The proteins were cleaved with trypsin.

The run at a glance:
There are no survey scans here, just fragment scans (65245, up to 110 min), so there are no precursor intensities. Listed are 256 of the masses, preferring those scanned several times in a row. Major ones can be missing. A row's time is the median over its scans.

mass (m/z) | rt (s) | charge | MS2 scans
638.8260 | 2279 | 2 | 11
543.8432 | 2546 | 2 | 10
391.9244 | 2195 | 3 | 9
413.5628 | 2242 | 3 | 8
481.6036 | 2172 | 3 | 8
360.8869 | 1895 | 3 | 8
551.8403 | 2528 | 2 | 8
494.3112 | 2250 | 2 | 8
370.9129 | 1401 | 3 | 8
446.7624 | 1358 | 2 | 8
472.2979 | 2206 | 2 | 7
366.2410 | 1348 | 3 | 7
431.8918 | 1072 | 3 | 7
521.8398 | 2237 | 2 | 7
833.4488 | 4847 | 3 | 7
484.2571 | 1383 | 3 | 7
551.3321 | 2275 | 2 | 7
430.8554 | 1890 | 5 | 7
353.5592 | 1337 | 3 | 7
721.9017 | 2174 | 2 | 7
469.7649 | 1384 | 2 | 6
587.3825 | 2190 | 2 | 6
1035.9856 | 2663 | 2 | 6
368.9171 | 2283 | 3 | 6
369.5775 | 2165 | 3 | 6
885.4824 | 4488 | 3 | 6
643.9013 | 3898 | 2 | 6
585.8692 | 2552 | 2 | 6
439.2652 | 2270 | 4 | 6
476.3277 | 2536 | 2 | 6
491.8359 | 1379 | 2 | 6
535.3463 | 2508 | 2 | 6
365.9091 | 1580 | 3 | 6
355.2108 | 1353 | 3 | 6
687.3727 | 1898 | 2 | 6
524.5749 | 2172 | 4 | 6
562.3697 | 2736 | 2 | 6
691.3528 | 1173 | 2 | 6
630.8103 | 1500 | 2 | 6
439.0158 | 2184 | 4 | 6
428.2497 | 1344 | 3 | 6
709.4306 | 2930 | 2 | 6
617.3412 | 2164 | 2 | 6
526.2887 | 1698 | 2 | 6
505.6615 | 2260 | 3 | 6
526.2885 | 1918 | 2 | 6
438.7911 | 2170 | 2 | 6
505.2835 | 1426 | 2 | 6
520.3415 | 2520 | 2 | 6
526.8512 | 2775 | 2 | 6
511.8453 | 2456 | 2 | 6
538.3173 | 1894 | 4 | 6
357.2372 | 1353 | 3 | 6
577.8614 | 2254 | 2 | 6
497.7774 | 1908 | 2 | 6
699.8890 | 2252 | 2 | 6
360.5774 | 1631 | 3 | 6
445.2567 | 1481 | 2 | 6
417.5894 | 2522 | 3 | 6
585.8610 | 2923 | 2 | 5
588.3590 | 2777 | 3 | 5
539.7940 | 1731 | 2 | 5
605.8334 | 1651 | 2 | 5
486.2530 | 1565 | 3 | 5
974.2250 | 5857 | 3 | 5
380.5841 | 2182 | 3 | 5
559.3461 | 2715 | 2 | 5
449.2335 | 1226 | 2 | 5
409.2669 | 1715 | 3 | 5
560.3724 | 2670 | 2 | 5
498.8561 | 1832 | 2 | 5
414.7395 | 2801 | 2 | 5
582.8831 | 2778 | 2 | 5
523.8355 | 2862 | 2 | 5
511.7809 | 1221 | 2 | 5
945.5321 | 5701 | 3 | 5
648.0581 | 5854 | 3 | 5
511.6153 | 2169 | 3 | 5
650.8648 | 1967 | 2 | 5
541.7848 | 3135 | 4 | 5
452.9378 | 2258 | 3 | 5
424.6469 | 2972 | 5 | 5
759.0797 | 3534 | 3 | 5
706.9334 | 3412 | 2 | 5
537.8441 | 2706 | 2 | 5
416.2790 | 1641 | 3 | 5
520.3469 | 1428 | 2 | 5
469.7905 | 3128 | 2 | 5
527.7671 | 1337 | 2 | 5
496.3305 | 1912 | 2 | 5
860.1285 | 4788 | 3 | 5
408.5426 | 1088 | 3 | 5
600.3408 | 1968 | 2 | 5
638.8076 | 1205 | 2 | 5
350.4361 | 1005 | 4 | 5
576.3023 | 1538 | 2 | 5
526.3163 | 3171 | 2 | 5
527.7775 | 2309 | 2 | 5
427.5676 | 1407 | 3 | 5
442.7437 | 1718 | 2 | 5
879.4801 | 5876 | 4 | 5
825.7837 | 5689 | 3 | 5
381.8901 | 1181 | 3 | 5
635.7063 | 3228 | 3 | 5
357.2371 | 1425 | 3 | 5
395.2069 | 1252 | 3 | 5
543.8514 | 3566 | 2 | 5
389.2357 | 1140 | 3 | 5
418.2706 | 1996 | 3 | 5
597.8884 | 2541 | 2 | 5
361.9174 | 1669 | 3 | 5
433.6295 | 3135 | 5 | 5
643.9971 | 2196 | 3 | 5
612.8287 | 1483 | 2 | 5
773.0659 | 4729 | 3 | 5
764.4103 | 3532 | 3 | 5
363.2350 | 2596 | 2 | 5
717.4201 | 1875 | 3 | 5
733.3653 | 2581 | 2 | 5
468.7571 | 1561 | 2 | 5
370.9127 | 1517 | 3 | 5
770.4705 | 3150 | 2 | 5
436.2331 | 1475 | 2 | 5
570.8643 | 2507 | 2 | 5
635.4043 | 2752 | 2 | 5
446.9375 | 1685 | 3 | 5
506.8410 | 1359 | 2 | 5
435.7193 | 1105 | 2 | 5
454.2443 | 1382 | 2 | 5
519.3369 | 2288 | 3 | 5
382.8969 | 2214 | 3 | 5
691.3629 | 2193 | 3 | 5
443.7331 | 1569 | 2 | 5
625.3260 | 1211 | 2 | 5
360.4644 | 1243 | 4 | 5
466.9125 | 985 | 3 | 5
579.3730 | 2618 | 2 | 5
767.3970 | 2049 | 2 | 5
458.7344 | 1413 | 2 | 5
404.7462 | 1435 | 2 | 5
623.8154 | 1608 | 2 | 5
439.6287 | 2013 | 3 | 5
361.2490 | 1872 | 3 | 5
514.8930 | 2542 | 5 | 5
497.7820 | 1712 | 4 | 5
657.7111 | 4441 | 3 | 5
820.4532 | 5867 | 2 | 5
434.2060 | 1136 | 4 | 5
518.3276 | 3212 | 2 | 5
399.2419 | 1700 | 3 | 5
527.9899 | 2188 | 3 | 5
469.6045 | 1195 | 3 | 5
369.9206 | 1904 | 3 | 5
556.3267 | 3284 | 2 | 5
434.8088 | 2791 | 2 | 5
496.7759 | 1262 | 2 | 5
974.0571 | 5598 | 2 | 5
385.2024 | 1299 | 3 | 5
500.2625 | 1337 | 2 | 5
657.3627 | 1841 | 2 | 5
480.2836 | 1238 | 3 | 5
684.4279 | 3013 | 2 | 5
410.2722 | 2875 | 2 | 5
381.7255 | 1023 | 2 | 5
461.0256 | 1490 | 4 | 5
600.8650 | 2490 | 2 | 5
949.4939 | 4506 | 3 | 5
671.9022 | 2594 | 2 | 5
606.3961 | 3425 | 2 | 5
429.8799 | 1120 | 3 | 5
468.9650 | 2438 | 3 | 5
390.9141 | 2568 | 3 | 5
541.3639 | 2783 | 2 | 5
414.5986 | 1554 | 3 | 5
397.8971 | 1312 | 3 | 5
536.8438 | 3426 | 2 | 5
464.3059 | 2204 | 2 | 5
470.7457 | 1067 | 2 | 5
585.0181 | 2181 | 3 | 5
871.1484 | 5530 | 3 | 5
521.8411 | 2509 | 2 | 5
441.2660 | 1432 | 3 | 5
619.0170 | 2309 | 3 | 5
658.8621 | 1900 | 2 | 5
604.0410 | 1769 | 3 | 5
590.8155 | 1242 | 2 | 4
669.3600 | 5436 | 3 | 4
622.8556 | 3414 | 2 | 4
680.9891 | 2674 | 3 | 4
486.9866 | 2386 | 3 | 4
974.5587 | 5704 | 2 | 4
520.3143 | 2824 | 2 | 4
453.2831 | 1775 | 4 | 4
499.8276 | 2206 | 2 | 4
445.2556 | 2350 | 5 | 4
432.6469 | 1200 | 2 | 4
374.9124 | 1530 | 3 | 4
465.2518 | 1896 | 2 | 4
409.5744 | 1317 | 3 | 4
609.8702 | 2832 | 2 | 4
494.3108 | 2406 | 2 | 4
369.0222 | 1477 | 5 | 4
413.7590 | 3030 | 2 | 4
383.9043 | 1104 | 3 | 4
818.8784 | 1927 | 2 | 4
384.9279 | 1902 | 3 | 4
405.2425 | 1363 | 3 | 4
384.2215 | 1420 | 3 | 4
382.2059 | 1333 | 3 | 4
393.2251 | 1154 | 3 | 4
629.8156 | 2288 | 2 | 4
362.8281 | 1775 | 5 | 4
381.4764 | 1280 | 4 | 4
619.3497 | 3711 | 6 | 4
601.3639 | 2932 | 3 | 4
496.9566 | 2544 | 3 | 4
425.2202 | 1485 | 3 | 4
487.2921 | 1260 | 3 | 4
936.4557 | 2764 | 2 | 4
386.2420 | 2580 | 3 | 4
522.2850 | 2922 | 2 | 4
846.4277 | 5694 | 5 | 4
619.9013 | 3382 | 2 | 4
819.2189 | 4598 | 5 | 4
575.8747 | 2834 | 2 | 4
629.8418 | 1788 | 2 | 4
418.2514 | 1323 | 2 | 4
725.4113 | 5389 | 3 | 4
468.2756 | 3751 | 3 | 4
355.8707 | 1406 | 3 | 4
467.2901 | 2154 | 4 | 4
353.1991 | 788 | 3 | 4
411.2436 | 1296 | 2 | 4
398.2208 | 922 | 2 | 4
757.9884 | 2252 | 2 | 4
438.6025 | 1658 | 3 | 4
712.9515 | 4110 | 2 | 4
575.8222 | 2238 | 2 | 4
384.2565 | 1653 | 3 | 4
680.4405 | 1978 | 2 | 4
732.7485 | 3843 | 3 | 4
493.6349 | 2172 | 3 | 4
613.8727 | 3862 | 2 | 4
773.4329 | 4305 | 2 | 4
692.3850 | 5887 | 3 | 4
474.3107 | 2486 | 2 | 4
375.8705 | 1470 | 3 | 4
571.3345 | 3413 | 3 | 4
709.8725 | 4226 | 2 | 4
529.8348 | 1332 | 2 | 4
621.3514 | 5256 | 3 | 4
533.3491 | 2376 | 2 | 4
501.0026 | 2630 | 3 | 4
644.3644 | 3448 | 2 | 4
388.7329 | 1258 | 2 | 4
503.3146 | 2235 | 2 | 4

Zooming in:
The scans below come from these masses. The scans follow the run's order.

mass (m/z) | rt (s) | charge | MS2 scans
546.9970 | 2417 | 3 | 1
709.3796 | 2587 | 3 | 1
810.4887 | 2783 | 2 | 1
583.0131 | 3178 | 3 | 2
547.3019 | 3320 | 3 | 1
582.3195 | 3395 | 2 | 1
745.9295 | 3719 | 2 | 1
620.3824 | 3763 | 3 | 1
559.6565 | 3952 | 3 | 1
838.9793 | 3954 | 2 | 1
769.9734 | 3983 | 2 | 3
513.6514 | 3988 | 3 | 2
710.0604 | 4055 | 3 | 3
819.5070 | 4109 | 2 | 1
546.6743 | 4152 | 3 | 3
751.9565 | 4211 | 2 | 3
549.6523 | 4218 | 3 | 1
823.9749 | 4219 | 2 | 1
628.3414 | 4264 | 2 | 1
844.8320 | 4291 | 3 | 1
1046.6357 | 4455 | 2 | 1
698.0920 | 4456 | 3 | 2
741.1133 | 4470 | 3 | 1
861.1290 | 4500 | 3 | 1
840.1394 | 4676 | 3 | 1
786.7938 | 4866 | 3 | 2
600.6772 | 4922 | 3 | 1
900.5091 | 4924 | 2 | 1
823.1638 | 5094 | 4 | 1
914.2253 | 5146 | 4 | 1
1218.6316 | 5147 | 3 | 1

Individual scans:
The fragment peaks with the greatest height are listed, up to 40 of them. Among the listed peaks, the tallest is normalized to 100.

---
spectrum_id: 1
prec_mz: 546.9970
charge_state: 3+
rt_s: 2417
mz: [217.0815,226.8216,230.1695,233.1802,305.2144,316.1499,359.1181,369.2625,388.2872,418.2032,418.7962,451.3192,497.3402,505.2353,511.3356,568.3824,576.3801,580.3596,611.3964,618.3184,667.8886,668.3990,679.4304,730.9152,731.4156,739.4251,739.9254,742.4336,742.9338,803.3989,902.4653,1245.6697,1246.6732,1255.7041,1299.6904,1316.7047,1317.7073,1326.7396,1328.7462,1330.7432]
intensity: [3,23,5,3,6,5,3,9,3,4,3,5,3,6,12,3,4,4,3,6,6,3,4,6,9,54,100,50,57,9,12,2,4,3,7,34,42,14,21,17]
Proposed peptide: (+304.21)-K(+304.21)VGQLSGGER, fairly confident
Peak assignments: 418.2032: y4; 505.2353: y5; 618.3184: y6; 803.3989: y8; 902.4653: y9; 369.2625: b1 2+; 418.7962: b2 2+; 511.3356: b4 2+; 611.3964: b6 2+; 305.2144: cleaved tag

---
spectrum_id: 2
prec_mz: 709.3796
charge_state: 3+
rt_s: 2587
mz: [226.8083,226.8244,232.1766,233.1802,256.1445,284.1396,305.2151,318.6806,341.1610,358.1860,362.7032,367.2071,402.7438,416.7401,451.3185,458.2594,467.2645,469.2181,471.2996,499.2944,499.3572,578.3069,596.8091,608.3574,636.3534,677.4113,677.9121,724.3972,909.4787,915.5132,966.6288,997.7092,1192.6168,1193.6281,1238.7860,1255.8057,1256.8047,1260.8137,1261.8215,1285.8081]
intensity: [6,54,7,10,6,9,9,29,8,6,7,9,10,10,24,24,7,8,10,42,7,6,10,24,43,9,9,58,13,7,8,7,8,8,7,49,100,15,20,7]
Proposed peptide: no peptide assigned

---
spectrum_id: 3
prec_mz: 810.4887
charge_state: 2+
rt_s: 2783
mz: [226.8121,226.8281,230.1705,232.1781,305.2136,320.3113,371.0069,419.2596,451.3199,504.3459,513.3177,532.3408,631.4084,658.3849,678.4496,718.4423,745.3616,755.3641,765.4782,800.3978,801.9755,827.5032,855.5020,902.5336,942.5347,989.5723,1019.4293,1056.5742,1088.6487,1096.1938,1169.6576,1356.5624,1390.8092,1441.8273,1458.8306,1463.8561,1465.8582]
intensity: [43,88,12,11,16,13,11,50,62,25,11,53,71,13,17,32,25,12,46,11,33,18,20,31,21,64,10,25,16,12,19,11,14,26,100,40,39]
Proposed peptide: (+304.21)-NLVSHSNIK(+304.21), confident
Peak assignments: 451.3199: y1; 678.4496: y3; 765.4782: y4; 902.5336: y5; 989.5723: y6; 1088.6487: y7; 419.2596: b1; 532.3408: b2; 631.4084: b3; 718.4423: b4; 855.5020: b5; 942.5347: b6; 1056.5742: b7; 1169.6576: b8; 504.3459: a2; 827.5032: a5; 801.9755: parent-NH3 2+; 305.2136: cleaved tag

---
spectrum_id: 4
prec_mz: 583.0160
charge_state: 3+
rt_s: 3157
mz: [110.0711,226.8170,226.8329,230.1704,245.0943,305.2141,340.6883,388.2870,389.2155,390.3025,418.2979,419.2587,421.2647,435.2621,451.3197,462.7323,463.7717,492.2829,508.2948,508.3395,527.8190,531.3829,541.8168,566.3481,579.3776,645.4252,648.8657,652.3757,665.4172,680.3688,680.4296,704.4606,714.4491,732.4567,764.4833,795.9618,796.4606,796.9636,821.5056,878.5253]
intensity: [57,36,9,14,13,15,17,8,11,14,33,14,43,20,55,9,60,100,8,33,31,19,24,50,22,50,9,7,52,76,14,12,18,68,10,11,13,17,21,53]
Proposed peptide: (+304.21)-IINSHGGVVDK(+304.21), confident
Peak assignments: 451.3197: y1; 566.3481: y2; 665.4172: y3; 764.4833: y4; 821.5056: y5; 878.5253: y6; 508.2948: y7 2+; 418.2979: b1; 531.3829: b2; 645.4252: b3; 732.4567: b4; 435.2621: b5 2+; 463.7717: b6 2+; 492.2829: b7 2+; 541.8168: b8 2+; 648.8657: b10 2+; 714.4491: b4-H2O; 390.3025: a1; 704.4606: a4; 110.0711: Imm-H; 305.2141: cleaved tag

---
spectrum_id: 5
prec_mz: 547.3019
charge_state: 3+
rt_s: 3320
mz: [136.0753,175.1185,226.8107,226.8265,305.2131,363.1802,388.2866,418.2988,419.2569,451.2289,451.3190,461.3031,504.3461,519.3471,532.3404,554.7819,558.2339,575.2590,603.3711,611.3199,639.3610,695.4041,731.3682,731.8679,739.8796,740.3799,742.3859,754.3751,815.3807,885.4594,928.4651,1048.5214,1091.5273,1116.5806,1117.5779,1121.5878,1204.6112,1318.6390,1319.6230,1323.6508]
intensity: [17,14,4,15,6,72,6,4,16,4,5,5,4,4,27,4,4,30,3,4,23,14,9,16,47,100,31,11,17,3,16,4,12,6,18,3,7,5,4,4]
Proposed peptide: (+304.21)-NLYLTRPDMGR, confident
Peak assignments: 175.1185: y1; 363.1802: y3; 575.2590: y5; 554.7819: y9 2+; 611.3199: y10 2+; 419.2569: b1; 532.3404: b2; 695.4041: b3; 639.3610: b8 2+; 558.2339: y5-NH3; 815.3807: y7-NH3; 928.4651: y8-NH3; 1091.5273: y9-NH3; 1204.6112: y10-NH3; 504.3461: a2; 136.0753: Imm-Y; 305.2131: cleaved tag

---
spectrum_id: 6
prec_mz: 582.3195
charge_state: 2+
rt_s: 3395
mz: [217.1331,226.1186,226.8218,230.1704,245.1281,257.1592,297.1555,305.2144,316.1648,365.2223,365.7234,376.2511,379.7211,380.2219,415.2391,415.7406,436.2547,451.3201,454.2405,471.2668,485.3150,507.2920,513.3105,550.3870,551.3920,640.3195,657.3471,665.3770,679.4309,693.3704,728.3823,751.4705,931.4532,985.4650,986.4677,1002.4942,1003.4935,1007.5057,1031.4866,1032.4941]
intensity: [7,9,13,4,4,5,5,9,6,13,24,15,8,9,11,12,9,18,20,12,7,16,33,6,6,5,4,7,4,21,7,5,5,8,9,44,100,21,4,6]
Proposed peptide: (+304.21)-MAWPQAR, confident
Peak assignments: 471.2668: y4; 657.3471: y5; 728.3823: y6; 436.2547: b1; 507.2920: b2; 693.3704: b3; 454.2405: y4-NH3; 640.3195: y5-NH3; 665.3770: a3; 305.2144: cleaved tag

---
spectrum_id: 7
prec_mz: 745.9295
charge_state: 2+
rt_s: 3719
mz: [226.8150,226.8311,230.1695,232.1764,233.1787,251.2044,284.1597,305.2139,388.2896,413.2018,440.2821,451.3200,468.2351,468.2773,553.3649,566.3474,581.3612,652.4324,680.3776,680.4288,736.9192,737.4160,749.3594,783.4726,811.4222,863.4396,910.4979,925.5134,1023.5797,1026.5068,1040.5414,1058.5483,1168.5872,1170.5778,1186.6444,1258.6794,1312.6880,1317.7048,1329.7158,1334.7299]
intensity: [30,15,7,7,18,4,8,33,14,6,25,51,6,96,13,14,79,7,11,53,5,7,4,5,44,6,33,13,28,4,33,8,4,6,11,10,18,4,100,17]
Proposed peptide: (+304.21)-YIVMNDK(+304.21), confident
Peak assignments: 451.3200: y1; 566.3474: y2; 811.4222: y4; 910.4979: y5; 1023.5797: y6; 468.2773: b1; 581.3612: b2; 680.4288: b3; 925.5134: b5; 1040.5414: b6; 440.2821: a1; 553.3649: a2; 652.4324: a3; 736.9192: parent-H2O 2+; 737.4160: parent-NH3 2+; 305.2139: cleaved tag

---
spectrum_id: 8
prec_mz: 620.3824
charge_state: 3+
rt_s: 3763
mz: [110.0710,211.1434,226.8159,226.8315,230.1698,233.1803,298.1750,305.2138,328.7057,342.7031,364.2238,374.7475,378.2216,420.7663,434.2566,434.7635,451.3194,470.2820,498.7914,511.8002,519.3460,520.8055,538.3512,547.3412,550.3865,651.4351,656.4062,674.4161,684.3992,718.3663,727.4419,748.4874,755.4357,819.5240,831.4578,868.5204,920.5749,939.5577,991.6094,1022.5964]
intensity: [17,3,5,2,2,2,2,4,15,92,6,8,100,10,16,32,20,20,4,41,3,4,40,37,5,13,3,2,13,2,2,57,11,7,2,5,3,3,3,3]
Proposed peptide: (+304.21)-EIHALATAPLSK(+304.21), confident
Peak assignments: 451.3194: y1; 538.3512: y2; 651.4351: y3; 748.4874: y4; 374.7475: y4 2+; 819.5240: y5; 920.5749: y6; 991.6094: y7; 434.2566: b1; 547.3412: b2; 684.3992: b3; 342.7031: b3 2+; 755.4357: b4; 378.2216: b4 2+; 868.5204: b5; 434.7635: b5 2+; 939.5577: b6; 470.2820: b6 2+; 520.8055: b7 2+; 1022.5964: b7-H2O; 511.8002: b7-H2O 2+; 519.3460: a2; 656.4062: a3; 727.4419: a4; 211.1434: PL internal; 298.1750: PLS internal; 110.0710: Imm-H; 305.2138: cleaved tag

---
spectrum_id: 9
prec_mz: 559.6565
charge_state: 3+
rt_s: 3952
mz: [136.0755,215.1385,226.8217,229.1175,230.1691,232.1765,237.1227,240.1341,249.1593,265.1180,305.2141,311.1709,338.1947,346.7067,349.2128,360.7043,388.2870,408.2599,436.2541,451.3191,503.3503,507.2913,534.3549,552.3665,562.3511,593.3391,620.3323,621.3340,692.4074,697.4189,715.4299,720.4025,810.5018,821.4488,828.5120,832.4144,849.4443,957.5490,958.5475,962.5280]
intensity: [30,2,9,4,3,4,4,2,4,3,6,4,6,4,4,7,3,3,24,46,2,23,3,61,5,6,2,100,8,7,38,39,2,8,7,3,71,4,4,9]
Proposed peptide: (+304.21)-MANVEIYTK(+304.21), confident
Peak assignments: 451.3191: y1; 552.3665: y2; 715.4299: y3; 828.5120: y4; 957.5490: y5; 436.2541: b1; 507.2913: b2; 621.3340: b3; 720.4025: b4; 849.4443: b5; 962.5280: b6; 534.3549: y2-H2O; 697.4189: y3-H2O; 349.2128: y3-H2O 2+; 810.5018: y4-H2O; 832.4144: b5-NH3; 408.2599: a1; 593.3391: a3; 692.4074: a4; 821.4488: a5; 229.1175: VE internal; 237.1227: YT-CO internal; 265.1180: YT internal; 136.0755: Imm-Y; 305.2141: cleaved tag; 958.5475: y5 M+1

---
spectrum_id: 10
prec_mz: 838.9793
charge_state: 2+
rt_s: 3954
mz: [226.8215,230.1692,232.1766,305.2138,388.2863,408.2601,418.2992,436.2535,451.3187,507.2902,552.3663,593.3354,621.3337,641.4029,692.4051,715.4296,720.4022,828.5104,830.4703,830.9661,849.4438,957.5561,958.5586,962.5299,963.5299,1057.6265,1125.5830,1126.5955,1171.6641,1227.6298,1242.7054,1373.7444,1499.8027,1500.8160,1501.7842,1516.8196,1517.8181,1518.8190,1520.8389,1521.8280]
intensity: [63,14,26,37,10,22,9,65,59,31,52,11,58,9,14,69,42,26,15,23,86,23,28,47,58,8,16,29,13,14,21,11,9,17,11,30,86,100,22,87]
The same neutral mass as scan 9, at another charge and at about the same time. The peaks in common include that scan's b4, b5, b6, y1, y2, y3, y4 and y5.
Proposed peptide: (+304.21)-MANVEIYTK(+304.21), confident
Peak assignments: 451.3187: y1; 552.3663: y2; 715.4296: y3; 828.5104: y4; 957.5561: y5; 436.2535: b1; 507.2902: b2; 621.3337: b3; 720.4022: b4; 849.4438: b5; 962.5299: b6; 1125.5830: b7; 408.2601: a1; 593.3354: a3; 692.4051: a4; 830.4703: parent-NH3 2+; 305.2138: cleaved tag; 830.9661: parent-NH3 2+ M+1; 958.5586: y5 M+1

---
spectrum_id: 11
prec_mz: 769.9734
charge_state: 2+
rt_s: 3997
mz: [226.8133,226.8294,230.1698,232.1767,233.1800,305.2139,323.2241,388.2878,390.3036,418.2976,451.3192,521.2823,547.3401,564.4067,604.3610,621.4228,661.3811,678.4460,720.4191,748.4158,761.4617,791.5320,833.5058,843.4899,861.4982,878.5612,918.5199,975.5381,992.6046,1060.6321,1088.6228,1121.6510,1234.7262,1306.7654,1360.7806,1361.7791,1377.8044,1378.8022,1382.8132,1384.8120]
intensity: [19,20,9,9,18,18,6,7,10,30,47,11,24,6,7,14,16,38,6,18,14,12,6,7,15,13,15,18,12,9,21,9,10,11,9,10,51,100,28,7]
Proposed peptide: (+304.21)-LENSLGGIK(+304.21), confident
Peak assignments: 451.3192: y1; 564.4067: y2; 621.4228: y3; 678.4460: y4; 791.5320: y5; 878.5612: y6; 992.6046: y7; 1121.6510: y8; 418.2976: b1; 547.3401: b2; 661.3811: b3; 748.4158: b4; 861.4982: b5; 918.5199: b6; 975.5381: b7; 1088.6228: b8; 843.4899: b5-H2O; 390.3036: a1; 720.4191: a4; 833.5058: a5; 1060.6321: a8; 761.4617: parent-NH3 2+; 305.2139: cleaved tag

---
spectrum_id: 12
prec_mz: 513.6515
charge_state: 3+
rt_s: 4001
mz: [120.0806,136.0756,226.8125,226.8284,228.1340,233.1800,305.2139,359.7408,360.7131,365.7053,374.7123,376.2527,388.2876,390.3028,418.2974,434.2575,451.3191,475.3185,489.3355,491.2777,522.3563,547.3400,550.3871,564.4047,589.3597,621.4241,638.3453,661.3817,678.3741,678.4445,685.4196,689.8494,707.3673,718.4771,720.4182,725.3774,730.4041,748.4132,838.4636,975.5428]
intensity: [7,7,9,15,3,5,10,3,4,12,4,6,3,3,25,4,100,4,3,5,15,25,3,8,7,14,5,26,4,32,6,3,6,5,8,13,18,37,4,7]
Same neutral mass as scan 11, at another charge and at about the same time. The peaks in common include scan 11's b2, b3, b4, b7, y1, y2, y3 and y4.
Proposed peptide: (+304.21)-LENSLGGIK(+304.21), confident
Peak assignments: 451.3191: y1; 564.4047: y2; 621.4241: y3; 678.4445: y4; 418.2974: b1; 547.3400: b2; 661.3817: b3; 748.4132: b4; 975.5428: b7; 730.4041: b4-H2O; 390.3028: a1; 720.4182: a4; 228.1340: LGG internal; 305.2139: cleaved tag

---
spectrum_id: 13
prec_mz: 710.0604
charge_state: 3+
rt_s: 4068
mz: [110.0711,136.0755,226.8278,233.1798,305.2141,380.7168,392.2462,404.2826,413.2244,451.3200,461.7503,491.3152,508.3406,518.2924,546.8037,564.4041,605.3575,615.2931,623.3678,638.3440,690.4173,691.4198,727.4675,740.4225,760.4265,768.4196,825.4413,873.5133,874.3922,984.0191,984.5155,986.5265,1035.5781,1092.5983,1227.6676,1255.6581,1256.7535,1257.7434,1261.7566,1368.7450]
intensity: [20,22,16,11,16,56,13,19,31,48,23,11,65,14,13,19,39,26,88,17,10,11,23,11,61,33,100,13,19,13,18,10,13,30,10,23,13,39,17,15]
Proposed peptide: (+304.21)-SVNYGPLGYIHN(+0.98)GK(+304.21), confident
Peak assignments: 451.3200: y1; 508.3406: y2; 623.3678: y3; 760.4265: y4; 380.7168: y4 2+; 873.5133: y5; 392.2462: b1; 491.3152: b2; 605.3575: b3; 768.4196: b4; 825.4413: b5; 1035.5781: b7; 1092.5983: b8; 1255.6581: b9; 1368.7450: b10; 740.4225: a4; 1227.6676: a9; 110.0711: Imm-H; 136.0755: Imm-Y; 305.2141: cleaved tag

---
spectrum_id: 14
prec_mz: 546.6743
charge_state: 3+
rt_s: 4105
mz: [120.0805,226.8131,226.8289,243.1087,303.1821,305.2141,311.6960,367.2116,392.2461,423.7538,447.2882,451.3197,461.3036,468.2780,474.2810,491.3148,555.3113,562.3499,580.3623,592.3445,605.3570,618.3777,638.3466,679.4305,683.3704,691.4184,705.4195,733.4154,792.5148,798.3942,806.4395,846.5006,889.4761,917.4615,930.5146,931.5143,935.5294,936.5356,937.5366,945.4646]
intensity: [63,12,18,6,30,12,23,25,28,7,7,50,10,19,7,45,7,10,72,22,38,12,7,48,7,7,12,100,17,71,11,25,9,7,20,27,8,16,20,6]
Proposed peptide: (+304.21)-SVNQLLVEK(+304.21), confident
Peak assignments: 451.3197: y1; 580.3623: y2; 679.4305: y3; 792.5148: y4; 392.2461: b1; 491.3148: b2; 605.3570: b3; 733.4154: b4; 846.5006: b5; 562.3499: y2-H2O; 705.4195: a4; 243.1087: NQ internal; 305.2141: cleaved tag

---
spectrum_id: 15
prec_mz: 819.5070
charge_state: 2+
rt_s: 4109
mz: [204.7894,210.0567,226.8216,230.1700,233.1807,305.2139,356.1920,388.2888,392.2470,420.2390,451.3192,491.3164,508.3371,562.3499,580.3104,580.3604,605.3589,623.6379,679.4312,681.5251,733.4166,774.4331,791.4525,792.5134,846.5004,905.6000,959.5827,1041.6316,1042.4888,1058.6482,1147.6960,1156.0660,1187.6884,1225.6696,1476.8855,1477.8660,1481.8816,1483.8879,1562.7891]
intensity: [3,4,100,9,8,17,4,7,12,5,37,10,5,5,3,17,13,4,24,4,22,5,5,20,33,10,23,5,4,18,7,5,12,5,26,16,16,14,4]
Same neutral mass as scan 14, in a different charge state and at about the same time. Shared peaks include scan 14's b2, b3, b4, b5, y1, y2, y3 and y4.
Proposed peptide: (+304.21)-SVNQLLVEK(+304.21), confident
Peak assignments: 451.3192: y1; 580.3604: y2; 679.4312: y3; 792.5134: y4; 905.6000: y5; 1147.6960: y7; 392.2470: b1; 491.3164: b2; 605.3589: b3; 733.4166: b4; 846.5004: b5; 959.5827: b6; 1058.6482: b7; 1187.6884: b8; 562.3499: y2-H2O; 1041.6316: b7-NH3; 356.1920: NQL internal; 305.2139: cleaved tag

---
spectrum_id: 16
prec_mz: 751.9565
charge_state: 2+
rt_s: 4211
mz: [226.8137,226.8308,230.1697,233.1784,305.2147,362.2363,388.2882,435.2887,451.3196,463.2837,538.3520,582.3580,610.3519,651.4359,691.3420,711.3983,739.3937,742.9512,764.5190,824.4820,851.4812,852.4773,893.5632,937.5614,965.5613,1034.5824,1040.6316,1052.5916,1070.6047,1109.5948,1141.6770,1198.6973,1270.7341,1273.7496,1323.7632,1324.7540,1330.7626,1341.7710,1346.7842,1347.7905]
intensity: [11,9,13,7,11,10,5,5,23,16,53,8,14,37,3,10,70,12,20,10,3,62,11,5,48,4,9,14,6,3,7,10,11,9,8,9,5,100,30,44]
Proposed peptide: (+304.21)-GTFEIISK(+304.21), tentative; (+304.21)-GTFELISK(+304.21), tentative
Peak assignments (best match): 451.3196: y1; 538.3520: y2; 651.4359: y3; 764.5190: y4; 893.5632: y5; 1040.6316: y6; 1141.6770: y7; 362.2363: b1; 463.2837: b2; 610.3519: b3; 739.3937: b4; 852.4773: b5; 965.5613: b6; 1052.5916: b7; 1034.5824: b7-H2O; 435.2887: a2; 582.3580: a3; 711.3983: a4; 824.4820: a5; 937.5614: a6; 742.9512: parent-H2O 2+; 305.2147: cleaved tag

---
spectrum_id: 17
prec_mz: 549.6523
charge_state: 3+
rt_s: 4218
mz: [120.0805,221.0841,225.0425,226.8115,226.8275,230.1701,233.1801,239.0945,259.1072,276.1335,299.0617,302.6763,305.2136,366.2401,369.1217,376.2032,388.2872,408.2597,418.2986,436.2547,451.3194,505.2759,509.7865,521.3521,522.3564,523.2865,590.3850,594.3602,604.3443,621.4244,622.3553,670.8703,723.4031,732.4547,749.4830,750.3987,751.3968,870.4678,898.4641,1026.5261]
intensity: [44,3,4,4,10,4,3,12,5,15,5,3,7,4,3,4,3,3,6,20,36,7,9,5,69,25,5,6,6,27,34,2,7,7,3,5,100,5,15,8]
Proposed peptide: (+304.21)-MSVEFQVAK(+304.21), confident
Peak assignments: 451.3194: y1; 522.3564: y2; 621.4244: y3; 749.4830: y4; 436.2547: b1; 523.2865: b2; 622.3553: b3; 751.3968: b4; 898.4641: b5; 1026.5261: b6; 732.4547: y4-NH3; 505.2759: b2-H2O; 604.3443: b3-H2O; 408.2597: a1; 594.3602: a3; 723.4031: a4; 870.4678: a5; 276.1335: FQ internal; 120.0805: Imm-F; 305.2136: cleaved tag

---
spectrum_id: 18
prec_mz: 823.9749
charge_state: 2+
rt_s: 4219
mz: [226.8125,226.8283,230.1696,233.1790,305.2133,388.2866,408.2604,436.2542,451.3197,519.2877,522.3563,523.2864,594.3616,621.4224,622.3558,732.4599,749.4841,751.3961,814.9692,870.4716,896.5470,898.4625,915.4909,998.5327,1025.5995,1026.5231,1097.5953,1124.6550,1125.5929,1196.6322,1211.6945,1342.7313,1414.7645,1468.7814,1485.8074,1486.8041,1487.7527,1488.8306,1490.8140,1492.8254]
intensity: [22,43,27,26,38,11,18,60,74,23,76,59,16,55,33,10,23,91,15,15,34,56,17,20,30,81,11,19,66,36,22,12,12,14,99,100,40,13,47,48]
Same neutral mass as scan 17, at another charge and at about the same time. The peaks in common include that scan's b3, b4, b5, b6, y1, y2, y3 and y4.
Proposed peptide: (+304.21)-MSVEFQVAK(+304.21), confident
Peak assignments: 451.3197: y1; 522.3563: y2; 621.4224: y3; 749.4841: y4; 896.5470: y5; 1025.5995: y6; 1124.6550: y7; 1211.6945: y8; 436.2542: b1; 523.2864: b2; 622.3558: b3; 751.3961: b4; 898.4625: b5; 1026.5231: b6; 1125.5929: b7; 1196.6322: b8; 732.4599: y4-NH3; 408.2604: a1; 594.3616: a3; 870.4716: a5; 998.5327: a6; 1097.5953: a7; 814.9692: parent-H2O 2+; 305.2133: cleaved tag

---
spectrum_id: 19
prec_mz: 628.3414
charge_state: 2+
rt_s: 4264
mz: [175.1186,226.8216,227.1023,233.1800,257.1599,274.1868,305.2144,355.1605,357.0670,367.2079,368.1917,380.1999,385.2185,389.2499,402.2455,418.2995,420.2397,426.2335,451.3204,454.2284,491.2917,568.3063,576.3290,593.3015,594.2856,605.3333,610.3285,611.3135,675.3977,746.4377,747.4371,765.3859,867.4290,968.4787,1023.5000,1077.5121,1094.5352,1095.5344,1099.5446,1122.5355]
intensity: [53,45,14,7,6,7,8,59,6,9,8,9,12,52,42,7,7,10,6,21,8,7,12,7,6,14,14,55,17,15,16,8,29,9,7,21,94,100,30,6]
Proposed peptide: (+304.21)-WNFDTIR, confident
Peak assignments: 175.1186: y1; 389.2499: y3; 765.3859: y6; 491.2917: b1; 605.3333: b2; 867.4290: b4; 968.4787: b5; 305.2144: cleaved tag

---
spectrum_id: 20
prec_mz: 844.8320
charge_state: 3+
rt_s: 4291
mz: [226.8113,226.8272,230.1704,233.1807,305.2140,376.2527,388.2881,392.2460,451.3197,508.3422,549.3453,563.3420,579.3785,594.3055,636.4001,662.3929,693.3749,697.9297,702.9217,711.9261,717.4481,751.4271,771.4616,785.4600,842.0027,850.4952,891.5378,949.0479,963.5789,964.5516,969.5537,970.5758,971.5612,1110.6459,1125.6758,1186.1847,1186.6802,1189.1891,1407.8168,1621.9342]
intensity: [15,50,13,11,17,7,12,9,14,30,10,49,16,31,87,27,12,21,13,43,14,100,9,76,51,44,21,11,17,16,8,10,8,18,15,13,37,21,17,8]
Proposed peptide: (+304.21)-SSDVK(+304.21)PTVFLVDGAGK(+304.21), confident
Peak assignments: 451.3197: y1; 508.3422: y2; 579.3785: y3; 636.4001: y4; 751.4271: y5; 850.4952: y6; 963.5789: y7; 1110.6459: y8; 1407.8168: y11; 392.2460: b1; 594.3055: b3; 693.3749: b4; 1125.6758: b5; 563.3420: b5 2+; 662.3929: b7 2+; 711.9261: b8 2+; 785.4600: b9 2+; 842.0027: b10 2+; 891.5378: b11 2+; 949.0479: b12 2+; 702.9217: b8-H2O 2+; 305.2140: cleaved tag

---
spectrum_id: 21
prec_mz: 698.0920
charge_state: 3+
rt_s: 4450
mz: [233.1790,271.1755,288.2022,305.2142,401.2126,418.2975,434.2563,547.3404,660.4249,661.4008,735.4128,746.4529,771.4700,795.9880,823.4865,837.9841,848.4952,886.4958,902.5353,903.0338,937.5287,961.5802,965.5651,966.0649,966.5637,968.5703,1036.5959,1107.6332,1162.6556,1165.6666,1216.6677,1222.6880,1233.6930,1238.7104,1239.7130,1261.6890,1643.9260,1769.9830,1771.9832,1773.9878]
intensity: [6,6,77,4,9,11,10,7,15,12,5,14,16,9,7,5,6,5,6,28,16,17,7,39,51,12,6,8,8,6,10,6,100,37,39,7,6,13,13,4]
Proposed peptide: (+304.21)-LINK(+304.21)EDAVVVDLR, confident
Peak assignments: 288.2022: y2; 771.4700: y7; 886.4958: y8; 837.9841: y12 2+; 418.2975: b1; 661.4008: b6 2+; 746.4529: b8 2+; 795.9880: b9 2+; 903.0338: b11 2+; 271.1755: y2-NH3; 305.2142: cleaved tag
Likely co-fragmented peptide: (+304.21)-ELLYNVAIR, 2+, precursor 697.92. Ions: 547.3404: b2; 660.4249: b3; 735.4128: y6; 823.4865: b4; 848.4952: y7; 937.5287: b5; 961.5802: y8; 1036.5959: b6; 1107.6332: b7

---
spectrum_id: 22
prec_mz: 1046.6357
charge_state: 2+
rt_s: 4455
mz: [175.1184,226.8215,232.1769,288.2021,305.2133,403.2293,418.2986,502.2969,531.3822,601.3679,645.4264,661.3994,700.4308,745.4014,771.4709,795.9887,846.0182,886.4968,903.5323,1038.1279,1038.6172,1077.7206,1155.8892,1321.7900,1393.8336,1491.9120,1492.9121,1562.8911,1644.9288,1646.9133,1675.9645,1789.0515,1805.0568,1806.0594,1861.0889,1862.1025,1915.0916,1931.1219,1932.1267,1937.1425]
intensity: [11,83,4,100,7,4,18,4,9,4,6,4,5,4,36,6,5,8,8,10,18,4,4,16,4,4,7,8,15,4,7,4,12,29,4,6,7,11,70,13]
The same neutral mass as scan 21, in a different charge state and at about the same time. The peaks in common include that scan's b1, b6 2+, b9 2+, y2, y7 and y8.
Proposed peptide: (+304.21)-LINK(+304.21)EDAVVVDLR, confident
Peak assignments: 175.1184: y1; 288.2021: y2; 403.2293: y3; 502.2969: y4; 601.3679: y5; 700.4308: y6; 771.4709: y7; 886.4968: y8; 418.2986: b1; 531.3822: b2; 645.4264: b3; 1077.7206: b4; 1321.7900: b6; 661.3994: b6 2+; 1491.9120: b8; 795.9887: b9 2+; 1805.0568: b11; 1038.1279: parent-NH3 2+; 305.2133: cleaved tag

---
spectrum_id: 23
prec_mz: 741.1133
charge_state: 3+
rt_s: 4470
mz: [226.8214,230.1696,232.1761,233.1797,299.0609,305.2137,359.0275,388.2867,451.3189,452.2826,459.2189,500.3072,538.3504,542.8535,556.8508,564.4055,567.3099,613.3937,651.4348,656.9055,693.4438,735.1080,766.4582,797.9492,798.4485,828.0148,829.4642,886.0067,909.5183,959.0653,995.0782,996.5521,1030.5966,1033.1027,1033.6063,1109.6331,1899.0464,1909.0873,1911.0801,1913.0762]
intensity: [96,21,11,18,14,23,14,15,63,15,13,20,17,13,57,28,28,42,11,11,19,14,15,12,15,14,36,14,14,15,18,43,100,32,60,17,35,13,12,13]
Proposed peptide: (+304.21)-FDK(+304.21)IISSEEIK(+304.21), confident
Peak assignments: 451.3189: y1; 564.4055: y2; 693.4438: y3; 909.5183: y5; 996.5521: y6; 1109.6331: y7; 828.0148: y9 2+; 452.2826: b1; 567.3099: b2; 500.3072: b3 2+; 556.8508: b4 2+; 613.3937: b5 2+; 656.9055: b6 2+; 829.4642: b9 2+; 886.0067: b10 2+; 735.1080: parent-H2O 3+; 305.2137: cleaved tag

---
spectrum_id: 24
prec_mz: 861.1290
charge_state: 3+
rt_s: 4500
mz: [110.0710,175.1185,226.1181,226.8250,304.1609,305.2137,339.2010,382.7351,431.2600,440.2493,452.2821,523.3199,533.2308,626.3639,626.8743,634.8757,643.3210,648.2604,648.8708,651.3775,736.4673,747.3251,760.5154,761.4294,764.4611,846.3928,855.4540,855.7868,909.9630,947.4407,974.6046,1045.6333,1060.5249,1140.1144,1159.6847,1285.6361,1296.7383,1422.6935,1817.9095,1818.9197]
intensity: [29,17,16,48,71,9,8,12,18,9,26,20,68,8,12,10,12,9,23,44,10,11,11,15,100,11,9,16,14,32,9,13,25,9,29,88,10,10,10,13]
Proposed peptide: (+304.21)-FAQLPLANHPQITVVDGGDER, confident
Peak assignments: 175.1185: y1; 304.1609: y2; 533.2308: y5; 648.2604: y6; 747.3251: y7; 846.3928: y8; 947.4407: y9; 1060.5249: y10; 1285.6361: y12; 643.3210: y12 2+; 1422.6935: y13; 1817.9095: y17; 452.2821: b1; 523.3199: b2; 651.3775: b3; 764.4611: b4; 974.6046: b6; 1045.6333: b7; 1159.6847: b8; 1296.7383: b9; 648.8708: b9 2+; 761.4294: b11 2+; 736.4673: a4; 855.4540: parent-NH3 3+; 226.1181: PQ internal; 339.2010: QLP internal; 440.2493: PQIT internal; 110.0710: Imm-H; 305.2137: cleaved tag; 855.7868: parent-NH3 3+ M+1; 1818.9197: y17 M+1

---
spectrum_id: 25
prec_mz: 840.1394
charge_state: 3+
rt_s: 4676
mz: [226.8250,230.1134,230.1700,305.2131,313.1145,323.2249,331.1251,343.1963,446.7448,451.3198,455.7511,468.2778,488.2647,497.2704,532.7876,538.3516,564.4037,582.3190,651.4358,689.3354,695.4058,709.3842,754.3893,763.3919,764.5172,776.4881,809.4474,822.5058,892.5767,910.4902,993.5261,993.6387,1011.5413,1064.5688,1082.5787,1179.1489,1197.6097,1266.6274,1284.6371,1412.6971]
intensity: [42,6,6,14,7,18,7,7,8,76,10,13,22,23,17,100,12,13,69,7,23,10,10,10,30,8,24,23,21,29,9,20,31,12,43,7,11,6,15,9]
Proposed peptide: (+304.21)-YNLNTTAN(+0.98)SQLTGALLSK(+304.21), confident
Peak assignments: 451.3198: y1; 538.3516: y2; 651.4358: y3; 764.5172: y4; 892.5767: y6; 468.2778: b1; 582.3190: b2; 695.4058: b3; 809.4474: b4; 910.4902: b5; 1011.5413: b6; 1082.5787: b7; 1197.6097: b8; 1284.6371: b9; 1412.6971: b10; 993.5261: b6-H2O; 1064.5688: b7-H2O; 1266.6274: b9-H2O; 230.1134: TGA internal; 313.1145: N(+0.98)SQ-H2O internal; 331.1251: N(+0.98)SQ internal; 343.1963: QLT internal; 305.2131: cleaved tag

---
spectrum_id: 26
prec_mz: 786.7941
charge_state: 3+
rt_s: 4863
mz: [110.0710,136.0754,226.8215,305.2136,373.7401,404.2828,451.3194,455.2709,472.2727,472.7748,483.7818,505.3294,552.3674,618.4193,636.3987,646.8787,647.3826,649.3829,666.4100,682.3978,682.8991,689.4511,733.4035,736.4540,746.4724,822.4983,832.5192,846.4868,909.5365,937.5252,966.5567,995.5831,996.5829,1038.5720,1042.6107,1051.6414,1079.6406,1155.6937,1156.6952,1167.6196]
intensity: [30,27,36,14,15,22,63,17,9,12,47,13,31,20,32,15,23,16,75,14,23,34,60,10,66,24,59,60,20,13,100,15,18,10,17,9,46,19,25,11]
Proposed peptide: (+304.21)-ELADIPVLHAYPVGQK(+304.21), confident
Peak assignments: 451.3194: y1; 636.3987: y3; 832.5192: y5; 995.5831: y6; 733.4035: b4; 846.4868: b5; 1042.6107: b7; 1155.6937: b8; 646.8787: b9 2+; 682.3978: b10 2+; 110.0710: Imm-H; 136.0754: Imm-Y; 305.2136: cleaved tag; 647.3826: b9 2+ M+1; 682.8991: b10 2+ M+1; 996.5829: y6 M+1; 1156.6952: b8 M+1

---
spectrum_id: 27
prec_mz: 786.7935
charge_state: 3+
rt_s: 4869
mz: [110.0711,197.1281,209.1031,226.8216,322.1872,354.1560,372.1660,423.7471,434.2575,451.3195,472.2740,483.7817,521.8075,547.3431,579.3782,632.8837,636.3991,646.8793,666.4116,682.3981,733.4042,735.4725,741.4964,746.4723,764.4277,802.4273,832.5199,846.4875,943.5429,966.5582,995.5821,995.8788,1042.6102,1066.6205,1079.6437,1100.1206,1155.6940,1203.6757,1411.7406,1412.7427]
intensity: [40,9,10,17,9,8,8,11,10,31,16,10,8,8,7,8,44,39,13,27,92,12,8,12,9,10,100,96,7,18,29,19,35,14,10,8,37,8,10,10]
The same precursor as scan 26 and at about the same time. Shared peaks include scan 26's b7, b8, b9 2+, b10 2+, y1, y3, y5 and y6.
Proposed peptide: (+304.21)-ELADIPVLHAYPVGQK(+304.21), confident
Peak assignments: 451.3195: y1; 579.3782: y2; 636.3991: y3; 735.4725: y4; 832.5199: y5; 995.5821: y6; 1066.6205: y7; 1203.6757: y8; 434.2575: b1; 547.3431: b2; 733.4042: b4; 846.4875: b5; 943.5429: b6; 1042.6102: b7; 1155.6940: b8; 646.8793: b9 2+; 682.3981: b10 2+; 197.1281: PV internal; 209.1031: HA internal; 322.1872: LHA internal; 372.1660: HAY internal; 110.0711: Imm-H

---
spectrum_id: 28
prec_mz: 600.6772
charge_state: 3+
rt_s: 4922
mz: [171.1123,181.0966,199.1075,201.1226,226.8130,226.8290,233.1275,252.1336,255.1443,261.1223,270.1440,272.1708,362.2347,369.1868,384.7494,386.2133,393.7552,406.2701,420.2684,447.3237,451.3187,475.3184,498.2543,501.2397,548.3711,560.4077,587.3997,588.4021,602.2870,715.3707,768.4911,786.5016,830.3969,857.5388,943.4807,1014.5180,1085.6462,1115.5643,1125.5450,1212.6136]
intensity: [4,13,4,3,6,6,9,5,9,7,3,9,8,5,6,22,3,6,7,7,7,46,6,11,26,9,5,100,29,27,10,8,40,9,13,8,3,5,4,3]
Proposed peptide: (+304.21)-GLLPTALDITDNPR, confident
Peak assignments: 272.1708: y2; 386.2133: y3; 501.2397: y4; 602.2870: y5; 715.3707: y6; 830.3969: y7; 943.4807: y8; 1014.5180: y9; 1115.5643: y10; 1212.6136: y11; 362.2347: b1; 475.3184: b2; 588.4021: b3; 786.5016: b5; 857.5388: b6; 1085.6462: b8; 255.1443: y2-NH3; 369.1868: y3-NH3; 768.4911: b5-H2O; 447.3237: a2; 560.4077: a3; 171.1123: PT-CO internal; 181.0966: PT-H2O internal; 199.1075: PT internal; 252.1336: PTA-H2O internal; 270.1440: PTA internal; 498.2543: PTALD internal

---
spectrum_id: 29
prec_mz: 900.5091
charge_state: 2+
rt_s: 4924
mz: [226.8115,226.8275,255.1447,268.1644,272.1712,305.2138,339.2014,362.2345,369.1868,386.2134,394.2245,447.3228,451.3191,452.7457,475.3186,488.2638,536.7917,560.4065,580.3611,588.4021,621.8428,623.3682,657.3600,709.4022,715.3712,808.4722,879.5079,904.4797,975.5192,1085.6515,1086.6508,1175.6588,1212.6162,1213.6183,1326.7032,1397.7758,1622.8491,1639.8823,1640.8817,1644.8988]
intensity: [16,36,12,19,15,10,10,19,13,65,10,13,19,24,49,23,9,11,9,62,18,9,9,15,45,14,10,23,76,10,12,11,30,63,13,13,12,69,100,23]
Same neutral mass as scan 28, in a different charge state and at about the same time. Shared peaks include that scan's b1, b2, b3, b8, y2, y3, y6 and y11.
Proposed peptide: (+304.21)-GLLPTALDITDNPR, fairly confident
Peak assignments: 272.1712: y2; 386.2134: y3; 715.3712: y6; 1212.6162: y11; 362.2345: b1; 475.3186: b2; 588.4021: b3; 1085.6515: b8; 255.1447: y2-NH3; 369.1868: y3-NH3; 447.3228: a2; 560.4065: a3; 305.2138: cleaved tag; 1086.6508: b8 M+1

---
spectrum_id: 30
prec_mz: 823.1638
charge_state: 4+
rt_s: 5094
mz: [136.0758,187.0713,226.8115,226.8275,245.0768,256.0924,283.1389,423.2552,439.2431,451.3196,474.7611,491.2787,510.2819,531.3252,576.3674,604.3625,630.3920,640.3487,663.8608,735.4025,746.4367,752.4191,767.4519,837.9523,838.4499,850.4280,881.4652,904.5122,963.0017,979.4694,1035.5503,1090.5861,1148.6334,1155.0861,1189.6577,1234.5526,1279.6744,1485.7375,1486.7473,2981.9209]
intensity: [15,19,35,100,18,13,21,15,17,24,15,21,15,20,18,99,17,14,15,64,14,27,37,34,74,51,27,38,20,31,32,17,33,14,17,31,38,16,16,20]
Proposed peptide: (+304.21)-EGIMDEGESLYSPANIMLMHHVTAALR, confident
Peak assignments: 531.3252: y5; 630.3920: y6; 767.4519: y7; 904.5122: y8; 1035.5503: y9; 1148.6334: y10; 1279.6744: y11; 837.9523: y15 2+; 881.4652: y16 2+; 963.0017: y17 2+; 491.2787: b2; 604.3625: b3; 735.4025: b4; 850.4280: b5; 979.4694: b6; 1234.5526: b9-H2O; 576.3674: a3; 187.0713: EG internal; 245.0768: DE internal; 283.1389: PAN internal; 640.3487: PANIML internal; 136.0758: Imm-Y

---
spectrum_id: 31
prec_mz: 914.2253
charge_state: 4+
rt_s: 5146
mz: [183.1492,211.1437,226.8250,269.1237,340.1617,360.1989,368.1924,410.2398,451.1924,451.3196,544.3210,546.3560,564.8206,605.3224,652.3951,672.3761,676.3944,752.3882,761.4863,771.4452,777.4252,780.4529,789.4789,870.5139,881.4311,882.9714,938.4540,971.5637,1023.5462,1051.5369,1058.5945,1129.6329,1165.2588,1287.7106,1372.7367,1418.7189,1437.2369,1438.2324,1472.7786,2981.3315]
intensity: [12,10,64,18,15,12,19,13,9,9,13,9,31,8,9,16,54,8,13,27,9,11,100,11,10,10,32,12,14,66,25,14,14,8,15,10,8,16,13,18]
Proposed peptide: (+304.21)-VTGNIPGNAAGFYGSLSGDVTGGQASTVVQALQGR, fairly confident
Peak assignments: 360.1989: y3; 544.3210: y5; 672.3761: y6; 771.4452: y7; 870.5139: y8; 971.5637: y9; 1058.5945: y10; 1129.6329: y11; 1472.7786: y15; 676.3944: b4; 789.4789: b5; 777.4252: y16-H2O 2+; 761.4863: a5; 269.1237: PGN internal; 340.1617: PGNA internal

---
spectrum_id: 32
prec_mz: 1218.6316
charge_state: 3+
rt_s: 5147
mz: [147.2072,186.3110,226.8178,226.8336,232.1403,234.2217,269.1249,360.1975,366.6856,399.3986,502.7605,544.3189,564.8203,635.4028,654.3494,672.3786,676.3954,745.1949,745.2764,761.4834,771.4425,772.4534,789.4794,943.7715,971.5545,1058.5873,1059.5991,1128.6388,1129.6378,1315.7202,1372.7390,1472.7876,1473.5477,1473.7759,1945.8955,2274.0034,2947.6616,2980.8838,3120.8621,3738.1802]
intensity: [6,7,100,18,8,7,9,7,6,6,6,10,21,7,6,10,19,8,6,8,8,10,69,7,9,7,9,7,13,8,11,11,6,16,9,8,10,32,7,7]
The same neutral mass as scan 31, at another charge and at about the same time. Shared peaks include scan 31's y3, y5, y6, y7, y9, y10, y11 and y15.
Proposed peptide: (+304.21)-VTGNIPGNAAGFYGSLSGDVTGGQASTVVQALQGR, fairly confident
Peak assignments: 232.1403: y2; 360.1975: y3; 544.3189: y5; 672.3786: y6; 771.4425: y7; 971.5545: y9; 1058.5873: y10; 1129.6378: y11; 1472.7876: y15; 676.3954: b4; 789.4794: b5; 1128.6388: b9; 772.4534: b5-NH3; 761.4834: a5; 269.1249: PGN internal; 1059.5991: y10 M+1

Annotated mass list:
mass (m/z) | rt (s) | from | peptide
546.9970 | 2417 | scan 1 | (+304.21)-K(+304.21)VGQLSGGER
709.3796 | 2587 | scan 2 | unassigned
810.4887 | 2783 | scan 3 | (+304.21)-NLVSHSNIK(+304.21)
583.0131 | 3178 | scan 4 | (+304.21)-IINSHGGVVDK(+304.21)
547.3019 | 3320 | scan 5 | (+304.21)-NLYLTRPDMGR
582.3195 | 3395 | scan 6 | (+304.21)-MAWPQAR
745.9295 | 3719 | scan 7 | (+304.21)-YIVMNDK(+304.21)
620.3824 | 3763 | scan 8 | (+304.21)-EIHALATAPLSK(+304.21)
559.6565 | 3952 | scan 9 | (+304.21)-MANVEIYTK(+304.21)
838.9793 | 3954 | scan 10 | (+304.21)-MANVEIYTK(+304.21)
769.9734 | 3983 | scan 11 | (+304.21)-LENSLGGIK(+304.21)
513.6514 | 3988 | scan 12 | (+304.21)-LENSLGGIK(+304.21)
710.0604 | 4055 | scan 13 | (+304.21)-SVNYGPLGYIHN(+0.98)GK(+304.21)
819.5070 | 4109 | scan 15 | (+304.21)-SVNQLLVEK(+304.21)
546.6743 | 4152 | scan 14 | (+304.21)-SVNQLLVEK(+304.21)
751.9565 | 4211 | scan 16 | (+304.21)-GTFEIISK(+304.21) (I or L uncertain)
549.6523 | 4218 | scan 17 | (+304.21)-MSVEFQVAK(+304.21)
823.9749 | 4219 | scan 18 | (+304.21)-MSVEFQVAK(+304.21)
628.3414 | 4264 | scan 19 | (+304.21)-WNFDTIR
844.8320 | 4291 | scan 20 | (+304.21)-SSDVK(+304.21)PTVFLVDGAGK(+304.21)
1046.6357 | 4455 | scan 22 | (+304.21)-LINK(+304.21)EDAVVVDLR
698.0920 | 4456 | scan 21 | (+304.21)-LINK(+304.21)EDAVVVDLR
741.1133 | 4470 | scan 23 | (+304.21)-FDK(+304.21)IISSEEIK(+304.21)
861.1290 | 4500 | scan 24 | (+304.21)-FAQLPLANHPQITVVDGGDER
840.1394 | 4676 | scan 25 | (+304.21)-YNLNTTAN(+0.98)SQLTGALLSK(+304.21)
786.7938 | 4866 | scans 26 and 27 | (+304.21)-ELADIPVLHAYPVGQK(+304.21)
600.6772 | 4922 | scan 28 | (+304.21)-GLLPTALDITDNPR
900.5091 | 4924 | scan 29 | (+304.21)-GLLPTALDITDNPR
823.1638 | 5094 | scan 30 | (+304.21)-EGIMDEGESLYSPANIMLMHHVTAALR
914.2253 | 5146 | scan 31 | (+304.21)-VTGNIPGNAAGFYGSLSGDVTGGQASTVVQALQGR
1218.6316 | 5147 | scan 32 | (+304.21)-VTGNIPGNAAGFYGSLSGDVTGGQASTVVQALQGR